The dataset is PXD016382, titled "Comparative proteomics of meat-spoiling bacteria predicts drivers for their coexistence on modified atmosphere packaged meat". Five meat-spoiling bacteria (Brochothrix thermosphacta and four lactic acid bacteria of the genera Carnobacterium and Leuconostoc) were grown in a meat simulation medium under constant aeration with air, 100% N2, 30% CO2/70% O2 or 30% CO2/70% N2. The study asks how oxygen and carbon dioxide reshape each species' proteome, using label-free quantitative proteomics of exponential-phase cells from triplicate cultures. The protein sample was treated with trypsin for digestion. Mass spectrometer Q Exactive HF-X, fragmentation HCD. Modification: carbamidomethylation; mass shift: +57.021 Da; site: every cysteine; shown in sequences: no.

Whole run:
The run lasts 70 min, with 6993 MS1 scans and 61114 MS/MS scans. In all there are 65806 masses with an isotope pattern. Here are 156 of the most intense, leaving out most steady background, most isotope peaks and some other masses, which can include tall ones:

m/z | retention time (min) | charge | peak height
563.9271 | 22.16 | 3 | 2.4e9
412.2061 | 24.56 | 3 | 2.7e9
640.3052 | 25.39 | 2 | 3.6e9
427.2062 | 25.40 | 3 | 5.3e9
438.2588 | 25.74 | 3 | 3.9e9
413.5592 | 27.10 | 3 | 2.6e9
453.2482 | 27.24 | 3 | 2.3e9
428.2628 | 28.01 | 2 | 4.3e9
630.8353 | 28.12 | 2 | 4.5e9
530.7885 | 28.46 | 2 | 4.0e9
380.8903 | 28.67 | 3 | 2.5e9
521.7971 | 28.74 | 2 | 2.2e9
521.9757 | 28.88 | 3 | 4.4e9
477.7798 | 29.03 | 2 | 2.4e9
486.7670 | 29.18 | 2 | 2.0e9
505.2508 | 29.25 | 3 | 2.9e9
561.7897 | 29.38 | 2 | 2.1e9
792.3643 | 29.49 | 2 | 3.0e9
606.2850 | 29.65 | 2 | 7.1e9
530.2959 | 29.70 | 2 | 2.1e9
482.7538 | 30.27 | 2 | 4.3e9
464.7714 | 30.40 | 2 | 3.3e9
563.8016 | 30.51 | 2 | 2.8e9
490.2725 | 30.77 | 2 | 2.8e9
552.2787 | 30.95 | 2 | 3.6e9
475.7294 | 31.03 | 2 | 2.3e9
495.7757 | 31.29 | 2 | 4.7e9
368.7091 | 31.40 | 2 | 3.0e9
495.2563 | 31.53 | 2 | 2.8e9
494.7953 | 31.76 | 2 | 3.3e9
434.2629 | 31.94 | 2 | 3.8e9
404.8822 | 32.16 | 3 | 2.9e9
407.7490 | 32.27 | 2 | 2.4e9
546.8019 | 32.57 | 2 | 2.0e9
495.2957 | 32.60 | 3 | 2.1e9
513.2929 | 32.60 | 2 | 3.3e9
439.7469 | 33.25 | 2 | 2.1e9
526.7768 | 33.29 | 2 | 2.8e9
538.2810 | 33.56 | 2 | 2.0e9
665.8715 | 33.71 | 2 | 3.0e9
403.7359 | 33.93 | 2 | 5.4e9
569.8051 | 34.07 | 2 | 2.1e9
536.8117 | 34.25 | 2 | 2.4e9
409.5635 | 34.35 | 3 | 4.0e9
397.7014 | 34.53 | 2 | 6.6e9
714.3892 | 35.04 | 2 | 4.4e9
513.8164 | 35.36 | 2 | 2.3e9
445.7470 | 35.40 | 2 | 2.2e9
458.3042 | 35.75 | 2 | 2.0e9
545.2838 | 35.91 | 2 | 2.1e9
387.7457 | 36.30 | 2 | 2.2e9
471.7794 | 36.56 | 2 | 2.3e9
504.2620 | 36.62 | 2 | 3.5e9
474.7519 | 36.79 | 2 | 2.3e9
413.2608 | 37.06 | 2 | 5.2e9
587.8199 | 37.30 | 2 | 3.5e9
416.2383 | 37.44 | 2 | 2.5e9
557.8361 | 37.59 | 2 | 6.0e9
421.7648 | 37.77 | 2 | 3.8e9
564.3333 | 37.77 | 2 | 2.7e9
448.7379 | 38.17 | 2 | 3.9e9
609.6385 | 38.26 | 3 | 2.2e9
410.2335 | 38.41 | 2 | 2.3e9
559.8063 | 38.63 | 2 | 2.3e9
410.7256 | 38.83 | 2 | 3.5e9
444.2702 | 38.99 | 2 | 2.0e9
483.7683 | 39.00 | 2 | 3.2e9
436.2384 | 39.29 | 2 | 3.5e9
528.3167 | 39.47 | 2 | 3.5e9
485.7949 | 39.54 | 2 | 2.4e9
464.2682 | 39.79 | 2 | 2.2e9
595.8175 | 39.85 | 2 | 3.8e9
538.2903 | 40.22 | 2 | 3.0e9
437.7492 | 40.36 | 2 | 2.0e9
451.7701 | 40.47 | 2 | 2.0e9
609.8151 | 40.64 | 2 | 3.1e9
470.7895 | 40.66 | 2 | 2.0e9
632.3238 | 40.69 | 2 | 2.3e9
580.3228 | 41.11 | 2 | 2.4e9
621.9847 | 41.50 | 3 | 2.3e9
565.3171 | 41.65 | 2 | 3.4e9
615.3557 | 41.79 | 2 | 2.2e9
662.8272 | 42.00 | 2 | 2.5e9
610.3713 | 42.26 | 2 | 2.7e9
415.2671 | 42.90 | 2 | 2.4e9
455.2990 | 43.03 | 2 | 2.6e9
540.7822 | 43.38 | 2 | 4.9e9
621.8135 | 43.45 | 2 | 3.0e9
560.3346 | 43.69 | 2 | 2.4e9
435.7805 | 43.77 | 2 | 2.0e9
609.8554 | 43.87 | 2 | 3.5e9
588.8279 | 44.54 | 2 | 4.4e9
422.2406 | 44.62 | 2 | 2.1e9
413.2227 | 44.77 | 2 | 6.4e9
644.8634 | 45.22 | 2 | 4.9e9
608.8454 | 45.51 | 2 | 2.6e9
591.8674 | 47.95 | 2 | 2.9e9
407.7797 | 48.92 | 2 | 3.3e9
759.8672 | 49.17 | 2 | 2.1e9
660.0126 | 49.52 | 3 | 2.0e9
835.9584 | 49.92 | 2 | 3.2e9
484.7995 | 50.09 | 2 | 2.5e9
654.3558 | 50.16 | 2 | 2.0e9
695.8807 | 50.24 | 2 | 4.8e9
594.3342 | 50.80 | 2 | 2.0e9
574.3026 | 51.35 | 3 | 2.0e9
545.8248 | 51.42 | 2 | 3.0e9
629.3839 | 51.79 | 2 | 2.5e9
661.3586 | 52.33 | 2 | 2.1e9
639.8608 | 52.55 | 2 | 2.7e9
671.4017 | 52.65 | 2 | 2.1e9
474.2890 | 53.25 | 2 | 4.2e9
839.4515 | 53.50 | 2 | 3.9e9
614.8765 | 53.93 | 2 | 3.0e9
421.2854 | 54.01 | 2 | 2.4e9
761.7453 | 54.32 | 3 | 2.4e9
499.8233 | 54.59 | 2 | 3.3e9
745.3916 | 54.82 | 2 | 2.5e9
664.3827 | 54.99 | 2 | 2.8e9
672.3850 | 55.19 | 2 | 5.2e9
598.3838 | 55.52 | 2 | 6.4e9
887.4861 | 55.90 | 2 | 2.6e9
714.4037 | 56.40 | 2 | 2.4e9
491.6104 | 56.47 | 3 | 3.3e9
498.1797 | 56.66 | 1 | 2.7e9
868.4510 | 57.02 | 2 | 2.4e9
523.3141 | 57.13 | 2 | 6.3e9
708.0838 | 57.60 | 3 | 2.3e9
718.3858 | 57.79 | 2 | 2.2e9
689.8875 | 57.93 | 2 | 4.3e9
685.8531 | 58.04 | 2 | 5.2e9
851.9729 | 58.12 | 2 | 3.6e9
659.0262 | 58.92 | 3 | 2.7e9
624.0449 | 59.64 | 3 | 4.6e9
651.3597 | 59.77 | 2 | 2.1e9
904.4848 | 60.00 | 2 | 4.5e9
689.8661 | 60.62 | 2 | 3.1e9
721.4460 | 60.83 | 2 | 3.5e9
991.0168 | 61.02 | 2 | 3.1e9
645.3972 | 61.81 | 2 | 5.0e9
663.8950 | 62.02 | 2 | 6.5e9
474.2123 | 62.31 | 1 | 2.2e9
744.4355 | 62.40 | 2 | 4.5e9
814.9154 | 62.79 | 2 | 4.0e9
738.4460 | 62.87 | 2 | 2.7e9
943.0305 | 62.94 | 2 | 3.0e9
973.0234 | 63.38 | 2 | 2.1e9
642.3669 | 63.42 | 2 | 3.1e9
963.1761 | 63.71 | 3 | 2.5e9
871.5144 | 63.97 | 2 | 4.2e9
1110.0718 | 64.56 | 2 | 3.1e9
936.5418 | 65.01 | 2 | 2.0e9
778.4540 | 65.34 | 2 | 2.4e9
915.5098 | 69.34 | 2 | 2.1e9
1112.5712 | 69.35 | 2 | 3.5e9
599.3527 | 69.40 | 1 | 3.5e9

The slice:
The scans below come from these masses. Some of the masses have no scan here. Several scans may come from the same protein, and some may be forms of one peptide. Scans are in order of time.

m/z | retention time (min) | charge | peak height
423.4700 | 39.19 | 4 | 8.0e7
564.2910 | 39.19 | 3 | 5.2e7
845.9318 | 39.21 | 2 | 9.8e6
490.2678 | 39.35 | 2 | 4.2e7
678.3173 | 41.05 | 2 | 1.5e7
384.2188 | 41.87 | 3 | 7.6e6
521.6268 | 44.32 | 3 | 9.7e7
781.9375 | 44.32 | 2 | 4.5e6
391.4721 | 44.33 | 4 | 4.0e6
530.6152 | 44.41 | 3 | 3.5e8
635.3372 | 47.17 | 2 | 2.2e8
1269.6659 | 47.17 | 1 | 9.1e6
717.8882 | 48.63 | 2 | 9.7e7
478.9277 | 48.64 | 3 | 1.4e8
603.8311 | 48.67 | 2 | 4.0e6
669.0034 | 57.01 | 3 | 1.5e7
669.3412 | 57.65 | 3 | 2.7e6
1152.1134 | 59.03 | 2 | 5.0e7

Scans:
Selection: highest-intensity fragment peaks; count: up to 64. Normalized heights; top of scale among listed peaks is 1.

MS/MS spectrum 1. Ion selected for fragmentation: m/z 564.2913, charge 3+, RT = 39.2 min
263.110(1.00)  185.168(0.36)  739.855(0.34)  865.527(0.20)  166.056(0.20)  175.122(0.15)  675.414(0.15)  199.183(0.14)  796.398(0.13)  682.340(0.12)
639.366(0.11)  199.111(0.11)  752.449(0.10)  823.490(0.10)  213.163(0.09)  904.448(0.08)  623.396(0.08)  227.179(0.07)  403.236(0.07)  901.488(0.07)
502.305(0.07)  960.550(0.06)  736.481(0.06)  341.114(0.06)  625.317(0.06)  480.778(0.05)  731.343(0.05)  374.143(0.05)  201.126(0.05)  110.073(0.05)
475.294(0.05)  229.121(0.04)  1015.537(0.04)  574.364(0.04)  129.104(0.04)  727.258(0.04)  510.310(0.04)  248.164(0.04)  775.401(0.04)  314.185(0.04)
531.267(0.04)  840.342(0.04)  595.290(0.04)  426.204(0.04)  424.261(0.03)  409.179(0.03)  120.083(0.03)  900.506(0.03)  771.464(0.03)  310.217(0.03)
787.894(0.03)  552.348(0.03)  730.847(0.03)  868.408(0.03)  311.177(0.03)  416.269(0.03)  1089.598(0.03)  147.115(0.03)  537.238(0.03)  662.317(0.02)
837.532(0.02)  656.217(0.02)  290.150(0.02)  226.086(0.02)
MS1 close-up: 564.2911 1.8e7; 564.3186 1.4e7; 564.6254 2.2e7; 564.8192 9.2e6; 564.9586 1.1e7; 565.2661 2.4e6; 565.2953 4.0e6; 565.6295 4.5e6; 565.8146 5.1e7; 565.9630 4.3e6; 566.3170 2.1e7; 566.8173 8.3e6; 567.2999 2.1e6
Peak assignments: 175.122 -> y(1), 290.150 -> y(2), 403.236 -> y(3), 502.305 -> y(4), 639.366 -> y(5), 752.449 -> y(6), 823.490 -> y(7), 960.550 -> y(8), 480.778 -> y(8) 2+, 1089.598 -> y(9), 625.317 -> y(10) 2+, 682.340 -> y(11) 2+, 739.855 -> y(12) 2+, 796.398 -> y(13) 2+, 531.267 -> y(13) 3+, 213.163 -> b(2), 730.847 -> y(12)-H2O 2+, 731.343 -> y(12)-NH3 2+, 185.168 -> a(2), 110.073 -> imm H
Ranked matches: {"VLDNCEHALHVLDR": 0.99}

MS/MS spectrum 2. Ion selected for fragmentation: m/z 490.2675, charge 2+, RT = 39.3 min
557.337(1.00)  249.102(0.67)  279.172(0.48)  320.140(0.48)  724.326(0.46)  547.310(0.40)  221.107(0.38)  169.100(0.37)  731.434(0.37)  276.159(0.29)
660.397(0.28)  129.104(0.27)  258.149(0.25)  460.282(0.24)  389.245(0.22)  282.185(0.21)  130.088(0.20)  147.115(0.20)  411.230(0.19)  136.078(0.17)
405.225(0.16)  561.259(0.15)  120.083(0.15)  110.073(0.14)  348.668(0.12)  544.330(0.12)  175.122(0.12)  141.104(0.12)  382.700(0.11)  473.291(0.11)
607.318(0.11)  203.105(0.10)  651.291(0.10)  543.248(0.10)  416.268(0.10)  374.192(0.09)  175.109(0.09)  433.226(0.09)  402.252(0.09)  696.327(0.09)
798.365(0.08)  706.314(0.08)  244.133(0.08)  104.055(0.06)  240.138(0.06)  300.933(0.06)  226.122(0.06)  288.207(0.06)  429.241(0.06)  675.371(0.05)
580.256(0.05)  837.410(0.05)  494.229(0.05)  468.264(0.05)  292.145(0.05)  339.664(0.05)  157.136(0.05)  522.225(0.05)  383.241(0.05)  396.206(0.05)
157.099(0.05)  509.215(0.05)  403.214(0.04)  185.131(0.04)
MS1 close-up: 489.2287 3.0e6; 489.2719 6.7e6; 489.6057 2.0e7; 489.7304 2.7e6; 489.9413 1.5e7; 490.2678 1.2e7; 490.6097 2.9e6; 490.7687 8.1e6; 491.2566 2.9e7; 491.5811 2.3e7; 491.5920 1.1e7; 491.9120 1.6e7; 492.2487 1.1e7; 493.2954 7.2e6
Peak assignments: 175.122 -> y(1), 288.207 -> y(2), 416.268 -> y(3), 547.310 -> y(4), 660.397 -> y(5), 731.434 -> y(6), 249.102 -> b(2), 320.140 -> b(3), 433.226 -> b(4), 403.214 -> b(7) 2+, 221.107 -> a(2), 292.145 -> a(3), 104.055 -> imm M, 110.073 -> imm H
Ranked matches: {"[-17.0265]-QHAIMQIR": 0.99}

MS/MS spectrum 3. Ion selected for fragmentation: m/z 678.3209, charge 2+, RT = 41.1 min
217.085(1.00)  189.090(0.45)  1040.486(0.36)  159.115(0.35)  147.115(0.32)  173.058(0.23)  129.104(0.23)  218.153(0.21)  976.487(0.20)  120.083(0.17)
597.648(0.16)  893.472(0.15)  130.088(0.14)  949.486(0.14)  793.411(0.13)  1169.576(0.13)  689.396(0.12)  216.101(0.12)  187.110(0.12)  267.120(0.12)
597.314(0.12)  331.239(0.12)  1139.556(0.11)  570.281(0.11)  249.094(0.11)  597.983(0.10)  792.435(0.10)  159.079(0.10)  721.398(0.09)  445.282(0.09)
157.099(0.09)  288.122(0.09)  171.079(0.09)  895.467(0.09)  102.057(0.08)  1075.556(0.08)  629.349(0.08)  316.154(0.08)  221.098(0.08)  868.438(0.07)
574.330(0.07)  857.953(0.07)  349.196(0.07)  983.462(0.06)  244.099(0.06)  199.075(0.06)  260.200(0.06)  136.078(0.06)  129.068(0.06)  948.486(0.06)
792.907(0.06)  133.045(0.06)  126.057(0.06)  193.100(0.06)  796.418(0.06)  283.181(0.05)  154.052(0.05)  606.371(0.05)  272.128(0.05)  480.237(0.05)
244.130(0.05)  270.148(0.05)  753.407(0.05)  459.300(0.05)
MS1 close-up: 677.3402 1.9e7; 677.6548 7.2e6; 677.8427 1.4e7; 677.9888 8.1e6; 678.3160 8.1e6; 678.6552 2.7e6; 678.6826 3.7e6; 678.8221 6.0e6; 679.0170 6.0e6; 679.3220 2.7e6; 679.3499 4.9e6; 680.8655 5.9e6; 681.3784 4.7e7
Peak assignments: 147.115 -> y(1), 218.153 -> y(2), 331.239 -> y(3), 459.300 -> y(4), 606.371 -> y(5), 753.407 -> y(6), 868.438 -> y(7), 983.462 -> y(8), 1040.486 -> y(9), 1139.556 -> y(10), 570.281 -> y(10) 2+, 217.085 -> b(2), 316.154 -> b(3), 129.104 -> y(1)-H2O, 130.088 -> y(1)-NH3, 976.487 -> y(9)-CH4SO, 1075.556 -> y(10)-CH4SO, 199.075 -> b(2)-H2O, 189.090 -> a(2), 157.099 -> VG internal, 173.058 -> GD internal, 272.128 -> VGD internal, 102.057 -> imm E, 120.083 -> imm F
Ranked matches: {"SEVGDDM[+15.9949]FQLAK": 0.99}
Probable co-eluting peptide: M[+15.9949]TALRPPTNDEAFEGQIK (3+, m/z 678.68): 249.094 -> b(2), 260.200 -> y(2), 445.282 -> y(4), 574.330 -> y(5), 721.398 -> y(6), 792.435 -> y(7)

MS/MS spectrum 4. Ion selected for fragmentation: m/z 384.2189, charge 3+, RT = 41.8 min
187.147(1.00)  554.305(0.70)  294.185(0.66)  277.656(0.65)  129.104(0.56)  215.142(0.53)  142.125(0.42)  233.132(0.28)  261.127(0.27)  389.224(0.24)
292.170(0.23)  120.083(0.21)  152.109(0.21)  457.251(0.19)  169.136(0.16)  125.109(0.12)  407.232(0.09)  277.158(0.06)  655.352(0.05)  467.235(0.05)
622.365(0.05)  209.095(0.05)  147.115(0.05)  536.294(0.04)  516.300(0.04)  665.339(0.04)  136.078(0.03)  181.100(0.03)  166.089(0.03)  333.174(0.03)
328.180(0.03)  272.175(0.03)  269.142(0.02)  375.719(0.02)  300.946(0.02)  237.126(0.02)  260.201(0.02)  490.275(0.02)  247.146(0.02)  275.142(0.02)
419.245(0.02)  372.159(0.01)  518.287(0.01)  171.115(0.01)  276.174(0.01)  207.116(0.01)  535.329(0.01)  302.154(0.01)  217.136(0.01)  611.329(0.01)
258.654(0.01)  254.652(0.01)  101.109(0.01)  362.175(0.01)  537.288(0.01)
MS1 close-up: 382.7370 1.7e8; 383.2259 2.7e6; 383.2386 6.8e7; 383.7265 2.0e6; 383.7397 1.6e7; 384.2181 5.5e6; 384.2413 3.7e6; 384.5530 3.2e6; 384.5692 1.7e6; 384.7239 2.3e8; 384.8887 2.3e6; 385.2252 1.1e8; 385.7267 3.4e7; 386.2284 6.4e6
Peak assignments: 272.175 -> y(2), 419.245 -> y(3), 516.300 -> y(4), 258.654 -> y(4) 2+, 292.170 -> b(2), 275.142 -> b(2)-NH3, 101.109 -> a(1), 120.083 -> imm F, 136.078 -> imm Y
Ranked matches: {"KYTELPFPR": 0.90}

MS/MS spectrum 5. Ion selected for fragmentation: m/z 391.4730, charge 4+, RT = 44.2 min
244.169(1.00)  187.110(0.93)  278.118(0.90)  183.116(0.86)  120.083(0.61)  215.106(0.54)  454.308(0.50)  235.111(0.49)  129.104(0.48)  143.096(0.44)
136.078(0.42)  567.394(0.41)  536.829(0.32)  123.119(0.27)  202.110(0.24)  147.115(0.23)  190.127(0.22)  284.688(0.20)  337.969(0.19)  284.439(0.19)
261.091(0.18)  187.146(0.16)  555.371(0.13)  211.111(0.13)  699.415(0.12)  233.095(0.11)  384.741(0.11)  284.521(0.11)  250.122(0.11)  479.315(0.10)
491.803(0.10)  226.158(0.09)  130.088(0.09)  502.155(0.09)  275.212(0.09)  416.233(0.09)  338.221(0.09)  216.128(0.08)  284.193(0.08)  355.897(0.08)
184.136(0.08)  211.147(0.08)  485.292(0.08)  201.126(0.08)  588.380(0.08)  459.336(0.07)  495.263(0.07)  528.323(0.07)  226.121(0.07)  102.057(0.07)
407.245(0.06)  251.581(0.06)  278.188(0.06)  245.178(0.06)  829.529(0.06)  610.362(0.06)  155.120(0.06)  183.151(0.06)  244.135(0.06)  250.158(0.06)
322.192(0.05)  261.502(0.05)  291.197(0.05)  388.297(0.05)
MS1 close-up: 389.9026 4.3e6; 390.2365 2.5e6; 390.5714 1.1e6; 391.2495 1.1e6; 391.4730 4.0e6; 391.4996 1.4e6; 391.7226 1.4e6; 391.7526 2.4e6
Peak assignments: 147.115 -> y(1), 275.212 -> y(2), 388.297 -> y(3), 459.336 -> y(4), 588.380 -> y(5), 829.529 -> y(7), 479.315 -> y(8) 2+, 536.829 -> y(9) 2+, 610.362 -> y(10) 2+, 407.245 -> y(10) 3+, 129.104 -> y(1)-H2O, 130.088 -> y(1)-NH3, 699.415 -> y(6)-NH3, 211.111 -> b(2)-H2O, 102.057 -> a(1), 201.126 -> a(2), 120.083 -> imm F
Ranked matches: {"EVDFDKLQEAIKK": 0.99}

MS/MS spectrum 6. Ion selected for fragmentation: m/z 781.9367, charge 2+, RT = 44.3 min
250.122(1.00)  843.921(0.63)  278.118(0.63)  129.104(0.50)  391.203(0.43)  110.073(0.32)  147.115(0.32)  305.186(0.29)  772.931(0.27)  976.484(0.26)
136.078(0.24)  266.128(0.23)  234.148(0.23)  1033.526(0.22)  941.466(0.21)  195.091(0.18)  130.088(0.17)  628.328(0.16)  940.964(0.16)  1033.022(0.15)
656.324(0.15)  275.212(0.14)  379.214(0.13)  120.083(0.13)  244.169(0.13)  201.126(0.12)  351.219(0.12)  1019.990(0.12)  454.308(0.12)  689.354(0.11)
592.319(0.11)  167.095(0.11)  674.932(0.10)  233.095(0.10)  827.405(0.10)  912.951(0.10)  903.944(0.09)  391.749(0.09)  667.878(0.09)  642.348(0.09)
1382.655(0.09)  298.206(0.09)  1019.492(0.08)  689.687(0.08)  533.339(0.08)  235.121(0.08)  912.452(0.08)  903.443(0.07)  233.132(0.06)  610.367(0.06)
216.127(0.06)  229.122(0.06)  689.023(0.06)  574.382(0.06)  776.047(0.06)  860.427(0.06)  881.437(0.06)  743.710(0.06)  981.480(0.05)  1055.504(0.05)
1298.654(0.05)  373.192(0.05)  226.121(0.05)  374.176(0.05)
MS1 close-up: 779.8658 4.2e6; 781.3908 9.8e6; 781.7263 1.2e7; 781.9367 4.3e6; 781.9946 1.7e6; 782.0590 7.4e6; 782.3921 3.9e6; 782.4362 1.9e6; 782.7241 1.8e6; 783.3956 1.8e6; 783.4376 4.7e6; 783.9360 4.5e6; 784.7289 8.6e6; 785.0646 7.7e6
The same neutral mass as scan 5, in a different charge state and at about the same time. Shared peaks include that scan's y(1), y(2) and y(10) 2+.
Peak assignments: 147.115 -> y(1), 275.212 -> y(2), 610.367 -> y(10) 2+, 667.878 -> y(11) 2+, 229.122 -> b(2), 129.104 -> y(1)-H2O, 130.088 -> y(1)-NH3, 201.126 -> a(2), 772.931 -> p-H2O 2+, 120.083 -> imm F
Ranked matches: {"EVDFDKLQEAIKK": 0.90}
Probable co-eluting peptide: NYLAGHPYQDVTRPFYDASK (3+, m/z 781.40): 234.148 -> y(2), 278.118 -> b(2), 305.186 -> y(3), 391.203 -> b(3), 656.324 -> b(6), 827.405 -> y(7), 1298.654 -> y(11)

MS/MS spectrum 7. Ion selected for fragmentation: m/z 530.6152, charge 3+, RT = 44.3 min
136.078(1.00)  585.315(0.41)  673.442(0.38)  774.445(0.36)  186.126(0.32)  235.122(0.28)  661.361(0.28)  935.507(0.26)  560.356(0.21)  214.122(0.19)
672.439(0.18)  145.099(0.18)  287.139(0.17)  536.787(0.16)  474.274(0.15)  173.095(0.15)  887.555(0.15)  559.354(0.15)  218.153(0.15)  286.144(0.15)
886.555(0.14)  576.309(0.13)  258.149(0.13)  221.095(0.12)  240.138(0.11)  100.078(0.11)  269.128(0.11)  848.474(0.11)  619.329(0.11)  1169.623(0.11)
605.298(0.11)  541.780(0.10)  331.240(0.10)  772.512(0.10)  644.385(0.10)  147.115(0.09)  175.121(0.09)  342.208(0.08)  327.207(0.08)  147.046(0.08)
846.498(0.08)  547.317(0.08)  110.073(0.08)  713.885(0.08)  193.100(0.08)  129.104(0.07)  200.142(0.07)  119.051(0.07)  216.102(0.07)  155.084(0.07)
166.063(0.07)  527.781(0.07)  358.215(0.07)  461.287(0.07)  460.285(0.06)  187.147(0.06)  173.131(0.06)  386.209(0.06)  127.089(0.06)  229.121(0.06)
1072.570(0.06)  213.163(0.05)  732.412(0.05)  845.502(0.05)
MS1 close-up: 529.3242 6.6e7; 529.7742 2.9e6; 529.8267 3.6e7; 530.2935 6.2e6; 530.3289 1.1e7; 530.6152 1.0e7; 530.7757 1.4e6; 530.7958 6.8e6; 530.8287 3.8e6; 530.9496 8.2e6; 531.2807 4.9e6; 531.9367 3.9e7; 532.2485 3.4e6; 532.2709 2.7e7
Peak assignments: 175.121 -> y(1), 474.274 -> y(4), 644.385 -> y(6), 848.474 -> y(8), 935.507 -> y(9), 1072.570 -> y(10), 536.787 -> y(10) 2+, 1169.623 -> y(11), 585.315 -> y(11) 2+, 713.885 -> y(14) 2+, 221.095 -> b(2), 287.139 -> y(2)-NH3, 527.781 -> y(10)-H2O 2+, 576.309 -> y(11)-H2O 2+, 193.100 -> a(2), 240.138 -> GTV-H2O internal, 258.149 -> GTV internal, 110.073 -> imm H, 136.078 -> imm Y
Ranked matches: {"YGTVPHSGFGLGLER": 0.99}
Probable co-eluting peptide: ATNVIVEIAK (2+, m/z 529.32): 147.115 -> y(1), 173.095 -> b(2), 218.153 -> y(2), 331.240 -> y(3), 386.209 -> b(4), 460.285 -> y(4), 559.354 -> y(5), 672.439 -> y(6)

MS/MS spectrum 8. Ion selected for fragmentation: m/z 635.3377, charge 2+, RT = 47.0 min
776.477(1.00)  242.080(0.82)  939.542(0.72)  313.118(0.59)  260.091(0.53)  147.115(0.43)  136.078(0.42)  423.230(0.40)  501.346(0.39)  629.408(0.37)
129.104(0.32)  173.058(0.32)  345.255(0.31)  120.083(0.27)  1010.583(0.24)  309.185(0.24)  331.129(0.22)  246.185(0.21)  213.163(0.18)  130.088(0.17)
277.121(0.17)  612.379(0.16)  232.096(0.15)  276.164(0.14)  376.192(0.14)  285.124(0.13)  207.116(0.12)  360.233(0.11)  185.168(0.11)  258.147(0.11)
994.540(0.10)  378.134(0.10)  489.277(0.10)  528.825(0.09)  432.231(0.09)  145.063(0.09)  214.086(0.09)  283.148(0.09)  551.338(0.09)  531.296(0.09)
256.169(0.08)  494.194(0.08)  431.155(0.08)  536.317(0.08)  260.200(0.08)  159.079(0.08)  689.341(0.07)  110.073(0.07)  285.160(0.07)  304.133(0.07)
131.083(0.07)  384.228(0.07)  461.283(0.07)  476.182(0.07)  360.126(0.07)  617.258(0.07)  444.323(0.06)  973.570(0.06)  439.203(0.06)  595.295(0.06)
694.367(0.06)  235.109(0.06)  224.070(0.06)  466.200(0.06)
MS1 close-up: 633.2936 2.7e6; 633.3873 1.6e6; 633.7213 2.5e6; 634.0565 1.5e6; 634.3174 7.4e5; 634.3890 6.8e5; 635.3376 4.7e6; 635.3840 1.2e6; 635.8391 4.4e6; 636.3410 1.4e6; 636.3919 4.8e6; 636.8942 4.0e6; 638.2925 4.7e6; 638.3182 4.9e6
Peak assignments: 147.115 -> y(1), 246.185 -> y(2), 345.255 -> y(3), 444.323 -> y(4), 501.346 -> y(5), 629.408 -> y(6), 776.477 -> y(7), 939.542 -> y(8), 1010.583 -> y(9), 173.058 -> b(2), 260.091 -> b(3), 331.129 -> b(4), 494.194 -> b(5), 129.104 -> y(1)-H2O, 130.088 -> y(1)-NH3, 612.379 -> y(6)-NH3, 242.080 -> b(3)-H2O, 313.118 -> b(4)-H2O, 476.182 -> b(5)-H2O, 145.063 -> a(2), 232.096 -> a(3), 466.200 -> a(5), 131.083 -> SA-CO internal, 159.079 -> SA internal, 207.116 -> AY-CO internal, 235.109 -> AY internal, 256.169 -> GVV internal, 285.160 -> QGV internal, 384.228 -> QGVV internal, 432.231 -> FQGV internal, 439.203 -> YFQ internal, 120.083 -> imm F, 136.078 -> imm Y
Ranked matches: {"DGSAYFQGVVVK": 0.99}

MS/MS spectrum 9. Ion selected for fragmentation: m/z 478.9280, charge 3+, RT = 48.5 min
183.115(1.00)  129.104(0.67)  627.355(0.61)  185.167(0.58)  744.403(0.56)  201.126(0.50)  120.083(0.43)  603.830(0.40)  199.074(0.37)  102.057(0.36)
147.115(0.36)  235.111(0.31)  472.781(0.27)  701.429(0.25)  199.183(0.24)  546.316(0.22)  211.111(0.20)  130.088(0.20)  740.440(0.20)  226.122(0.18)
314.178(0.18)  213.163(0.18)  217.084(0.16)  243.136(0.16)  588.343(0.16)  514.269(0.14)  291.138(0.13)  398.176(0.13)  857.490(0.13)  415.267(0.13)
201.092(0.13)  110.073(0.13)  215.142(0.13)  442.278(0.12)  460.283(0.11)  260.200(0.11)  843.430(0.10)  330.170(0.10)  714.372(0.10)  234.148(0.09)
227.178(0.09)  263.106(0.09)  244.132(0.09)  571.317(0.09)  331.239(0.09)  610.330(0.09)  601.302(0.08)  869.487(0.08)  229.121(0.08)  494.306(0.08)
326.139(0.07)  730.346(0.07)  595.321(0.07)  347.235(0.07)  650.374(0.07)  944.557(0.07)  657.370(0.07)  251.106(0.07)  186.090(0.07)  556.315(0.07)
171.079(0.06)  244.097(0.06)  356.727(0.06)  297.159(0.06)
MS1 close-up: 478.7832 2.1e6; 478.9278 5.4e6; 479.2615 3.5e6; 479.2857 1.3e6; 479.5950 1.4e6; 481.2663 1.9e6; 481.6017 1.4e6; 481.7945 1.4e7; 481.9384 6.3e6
Compared with scan 6, the neutral mass is about 128.10 Da lighter. Shared peaks include scan 6's b(2) and y(1). Shifted by that mass, divided by the ion's charge: scan 6's y(10) 2+ to 546.316 (y(9) 2+ here), y(11) 2+ to 603.830 (y(10) 2+ here).
Peak assignments: 147.115 -> y(1), 260.200 -> y(2), 331.239 -> y(3), 460.283 -> y(4), 588.343 -> y(5), 701.429 -> y(6), 415.267 -> y(7) 2+, 944.557 -> y(8), 472.781 -> y(8) 2+, 546.316 -> y(9) 2+, 603.830 -> y(10) 2+, 229.121 -> b(2), 129.104 -> y(1)-H2O, 130.088 -> y(1)-NH3, 571.317 -> y(5)-NH3, 595.321 -> y(10)-NH3 2+, 211.111 -> b(2)-H2O, 326.139 -> b(3)-H2O, 102.057 -> a(1), 201.126 -> a(2), 314.178 -> EAI internal, 120.083 -> imm F
Ranked matches: {"EVDFDKLQEAIK": 0.99}
Probable co-eluting peptide: VLSYFLSK (2+, m/z 478.78): 213.163 -> b(2), 234.148 -> y(2), 347.235 -> y(3), 494.306 -> y(4), 610.330 -> b(5), 657.370 -> y(5), 744.403 -> y(6), 857.490 -> y(7)

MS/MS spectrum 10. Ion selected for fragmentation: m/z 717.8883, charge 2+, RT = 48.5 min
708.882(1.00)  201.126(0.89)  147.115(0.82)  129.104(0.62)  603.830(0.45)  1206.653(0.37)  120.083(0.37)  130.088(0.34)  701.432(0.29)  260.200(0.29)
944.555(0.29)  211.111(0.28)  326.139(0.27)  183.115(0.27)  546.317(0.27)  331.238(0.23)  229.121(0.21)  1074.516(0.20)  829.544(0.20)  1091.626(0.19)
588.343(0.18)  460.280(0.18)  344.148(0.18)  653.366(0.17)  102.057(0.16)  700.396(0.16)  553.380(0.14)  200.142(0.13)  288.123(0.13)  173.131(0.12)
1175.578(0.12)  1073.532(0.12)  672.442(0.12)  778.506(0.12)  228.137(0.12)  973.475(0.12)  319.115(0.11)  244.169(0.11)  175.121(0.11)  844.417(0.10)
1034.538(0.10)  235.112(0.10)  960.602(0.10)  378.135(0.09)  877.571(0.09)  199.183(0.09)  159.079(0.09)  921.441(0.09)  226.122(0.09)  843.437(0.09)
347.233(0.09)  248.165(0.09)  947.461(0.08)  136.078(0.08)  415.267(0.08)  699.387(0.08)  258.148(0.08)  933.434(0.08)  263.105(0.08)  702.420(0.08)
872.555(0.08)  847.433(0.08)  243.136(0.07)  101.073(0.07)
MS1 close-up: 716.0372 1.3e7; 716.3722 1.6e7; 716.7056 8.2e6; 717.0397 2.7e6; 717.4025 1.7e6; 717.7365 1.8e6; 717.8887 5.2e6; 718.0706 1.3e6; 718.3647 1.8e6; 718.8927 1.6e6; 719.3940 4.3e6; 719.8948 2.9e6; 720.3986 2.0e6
Same neutral mass as scan 9, in a different charge state and at about the same time. Recurring here: scan 9's y(3), y(4), y(5), y(6), y(7) 2+, y(8), y(9) 2+ and y(10) 2+.
Peak assignments: 147.115 -> y(1), 260.200 -> y(2), 331.238 -> y(3), 460.280 -> y(4), 588.343 -> y(5), 701.432 -> y(6), 415.267 -> y(7) 2+, 944.555 -> y(8), 1091.626 -> y(9), 546.317 -> y(9) 2+, 1206.653 -> y(10), 603.830 -> y(10) 2+, 653.366 -> y(11) 2+, 229.121 -> b(2), 344.148 -> b(3), 847.433 -> b(7), 1175.578 -> b(10), 129.104 -> y(1)-H2O, 130.088 -> y(1)-NH3, 211.111 -> b(2)-H2O, 326.139 -> b(3)-H2O, 102.057 -> a(1), 201.126 -> a(2), 708.882 -> p-H2O 2+, 235.112 -> DF-CO internal, 263.105 -> DF internal, 378.135 -> DFD internal, 101.073 -> imm Q, 120.083 -> imm F
Ranked matches: {"EVDFDKLQEAIK": 0.99}

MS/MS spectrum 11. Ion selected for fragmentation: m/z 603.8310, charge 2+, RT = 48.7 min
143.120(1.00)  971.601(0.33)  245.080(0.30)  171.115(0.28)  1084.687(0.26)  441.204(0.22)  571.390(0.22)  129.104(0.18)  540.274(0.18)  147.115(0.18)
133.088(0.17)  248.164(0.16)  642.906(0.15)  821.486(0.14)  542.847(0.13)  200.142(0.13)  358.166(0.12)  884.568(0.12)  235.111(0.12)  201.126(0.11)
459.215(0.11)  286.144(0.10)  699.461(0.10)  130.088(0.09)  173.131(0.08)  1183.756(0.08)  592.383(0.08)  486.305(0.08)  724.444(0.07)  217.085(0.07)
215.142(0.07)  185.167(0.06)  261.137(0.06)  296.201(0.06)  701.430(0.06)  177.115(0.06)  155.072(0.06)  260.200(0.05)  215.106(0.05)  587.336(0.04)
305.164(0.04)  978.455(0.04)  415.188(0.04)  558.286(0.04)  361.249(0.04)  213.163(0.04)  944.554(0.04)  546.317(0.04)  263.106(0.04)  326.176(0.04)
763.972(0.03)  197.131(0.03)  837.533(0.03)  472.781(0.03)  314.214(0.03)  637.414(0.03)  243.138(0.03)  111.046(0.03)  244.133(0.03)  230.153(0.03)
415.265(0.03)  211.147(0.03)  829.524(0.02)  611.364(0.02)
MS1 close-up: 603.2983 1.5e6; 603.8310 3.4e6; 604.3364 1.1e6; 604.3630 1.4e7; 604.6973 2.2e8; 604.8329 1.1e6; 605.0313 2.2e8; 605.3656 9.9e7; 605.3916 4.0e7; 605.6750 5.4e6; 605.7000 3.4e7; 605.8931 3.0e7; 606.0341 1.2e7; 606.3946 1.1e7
Compared with scan 10, the neutral mass is about 228.11 Da lighter. Recurring here: that scan's y(1), y(2), y(6), y(7) 2+, y(8) and y(9) 2+.
Peak assignments: 147.115 -> y(1), 260.200 -> y(2), 701.430 -> y(6), 829.524 -> y(7), 415.265 -> y(7) 2+, 944.554 -> y(8), 472.781 -> y(8) 2+, 546.317 -> y(9) 2+, 263.106 -> b(2), 129.104 -> y(1)-H2O, 130.088 -> y(1)-NH3, 314.214 -> y(3)-NH3, 235.111 -> a(2)
Ranked matches: {"DFDKLQEAIK": 0.90}

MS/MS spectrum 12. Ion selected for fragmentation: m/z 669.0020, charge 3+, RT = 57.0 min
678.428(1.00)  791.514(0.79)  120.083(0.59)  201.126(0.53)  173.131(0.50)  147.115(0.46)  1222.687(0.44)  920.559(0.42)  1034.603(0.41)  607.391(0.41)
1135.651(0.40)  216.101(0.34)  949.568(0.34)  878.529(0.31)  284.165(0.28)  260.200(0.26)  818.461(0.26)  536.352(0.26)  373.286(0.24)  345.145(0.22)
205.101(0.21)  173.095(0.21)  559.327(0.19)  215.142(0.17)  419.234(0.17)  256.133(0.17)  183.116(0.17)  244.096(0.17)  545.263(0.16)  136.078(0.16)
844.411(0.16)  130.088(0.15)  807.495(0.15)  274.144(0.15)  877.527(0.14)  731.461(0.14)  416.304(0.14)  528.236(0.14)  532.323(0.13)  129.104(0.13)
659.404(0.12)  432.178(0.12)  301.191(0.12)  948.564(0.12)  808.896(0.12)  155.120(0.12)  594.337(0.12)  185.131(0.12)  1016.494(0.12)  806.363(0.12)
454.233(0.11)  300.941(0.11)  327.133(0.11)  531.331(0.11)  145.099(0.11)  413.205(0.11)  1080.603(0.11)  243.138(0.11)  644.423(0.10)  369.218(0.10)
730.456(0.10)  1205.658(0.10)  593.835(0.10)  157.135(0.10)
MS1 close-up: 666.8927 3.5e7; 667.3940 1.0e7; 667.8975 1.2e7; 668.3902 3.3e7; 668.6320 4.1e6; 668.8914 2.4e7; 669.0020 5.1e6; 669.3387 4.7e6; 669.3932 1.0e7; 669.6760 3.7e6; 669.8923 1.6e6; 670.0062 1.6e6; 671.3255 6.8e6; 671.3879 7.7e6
Peak assignments: 147.115 -> y(1), 416.304 -> y(3), 531.331 -> y(4), 644.423 -> y(5), 807.495 -> y(6), 1080.603 -> y(8), 808.896 -> y(12) 2+, 844.411 -> y(13) 2+, 205.101 -> b(2), 129.104 -> y(1)-H2O, 130.088 -> y(1)-NH3, 120.083 -> imm F, 136.078 -> imm Y
Ranked matches: {"FGLAEEDYSWYLDLRK": 0.90}

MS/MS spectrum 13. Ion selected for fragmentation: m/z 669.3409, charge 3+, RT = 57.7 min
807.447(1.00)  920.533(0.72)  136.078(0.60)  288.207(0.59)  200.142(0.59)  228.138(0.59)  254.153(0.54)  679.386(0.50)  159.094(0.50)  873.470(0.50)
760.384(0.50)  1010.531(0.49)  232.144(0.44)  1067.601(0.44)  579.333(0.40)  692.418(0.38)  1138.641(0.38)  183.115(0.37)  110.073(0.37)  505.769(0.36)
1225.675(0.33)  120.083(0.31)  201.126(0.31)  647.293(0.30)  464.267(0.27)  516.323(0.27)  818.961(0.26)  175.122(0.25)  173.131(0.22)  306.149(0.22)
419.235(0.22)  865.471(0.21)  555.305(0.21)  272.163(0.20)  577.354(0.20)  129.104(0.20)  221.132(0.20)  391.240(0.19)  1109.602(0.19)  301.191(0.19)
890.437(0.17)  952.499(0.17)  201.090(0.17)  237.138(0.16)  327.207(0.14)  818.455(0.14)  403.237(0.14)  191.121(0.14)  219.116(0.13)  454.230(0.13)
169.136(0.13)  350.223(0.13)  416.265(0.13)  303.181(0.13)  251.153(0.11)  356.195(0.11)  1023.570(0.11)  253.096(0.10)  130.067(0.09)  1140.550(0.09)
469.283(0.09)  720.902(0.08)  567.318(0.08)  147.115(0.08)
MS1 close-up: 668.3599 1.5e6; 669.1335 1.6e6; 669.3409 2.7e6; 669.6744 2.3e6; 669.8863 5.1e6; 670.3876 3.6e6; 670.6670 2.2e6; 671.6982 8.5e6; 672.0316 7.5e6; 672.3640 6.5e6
Peak assignments: 175.122 -> y(1), 288.207 -> y(2), 403.237 -> y(3), 516.323 -> y(4), 679.386 -> y(5), 865.471 -> y(6), 952.499 -> y(7), 890.437 -> b(8), 1140.550 -> b(10), 120.083 -> imm F, 136.078 -> imm Y, 159.094 -> imm W
Ranked matches: {"KFGLAEEDYSWYLDLR selected as M+1": 0.99}

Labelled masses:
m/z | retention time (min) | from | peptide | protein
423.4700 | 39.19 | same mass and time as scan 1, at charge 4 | VLDNCEHALHVLDR | asnS
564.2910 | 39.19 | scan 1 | VLDNCEHALHVLDR | asnS
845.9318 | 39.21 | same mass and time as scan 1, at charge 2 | VLDNCEHALHVLDR | asnS
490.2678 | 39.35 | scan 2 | [-17.0265]-QHAIMQIR | asnS
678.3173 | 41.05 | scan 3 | SEVGDDM[+15.9949]FQLAK | asnS
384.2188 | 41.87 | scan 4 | KYTELPFPR | asnS
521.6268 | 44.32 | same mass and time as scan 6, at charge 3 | EVDFDKLQEAIKK | asnS
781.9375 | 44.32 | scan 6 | EVDFDKLQEAIKK | asnS
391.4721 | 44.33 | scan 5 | EVDFDKLQEAIKK | asnS
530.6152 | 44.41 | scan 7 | YGTVPHSGFGLGLER | asnS
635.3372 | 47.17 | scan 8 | DGSAYFQGVVVK | asnS
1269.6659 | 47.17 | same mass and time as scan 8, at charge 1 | DGSAYFQGVVVK | asnS
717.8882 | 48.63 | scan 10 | EVDFDKLQEAIK | asnS
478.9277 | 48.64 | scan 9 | EVDFDKLQEAIK | asnS
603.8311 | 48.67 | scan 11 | DFDKLQEAIK | asnS
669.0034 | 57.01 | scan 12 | FGLAEEDYSWYLDLRK | asnS
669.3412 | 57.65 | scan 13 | KFGLAEEDYSWYLDLR selected as M+1 | asnS
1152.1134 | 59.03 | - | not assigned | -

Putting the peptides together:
- Scans 1, 2, 3, 4, 5, 6, 7, 8, 9, 10, 11, 12 and 13: 11 peptides of Asparagine--tRNA ligase (asnS, A0AAW8RH71). These scans cover residues 39-62, 127-134, 250-263, 270-278 and 363-406 of its 432 residues.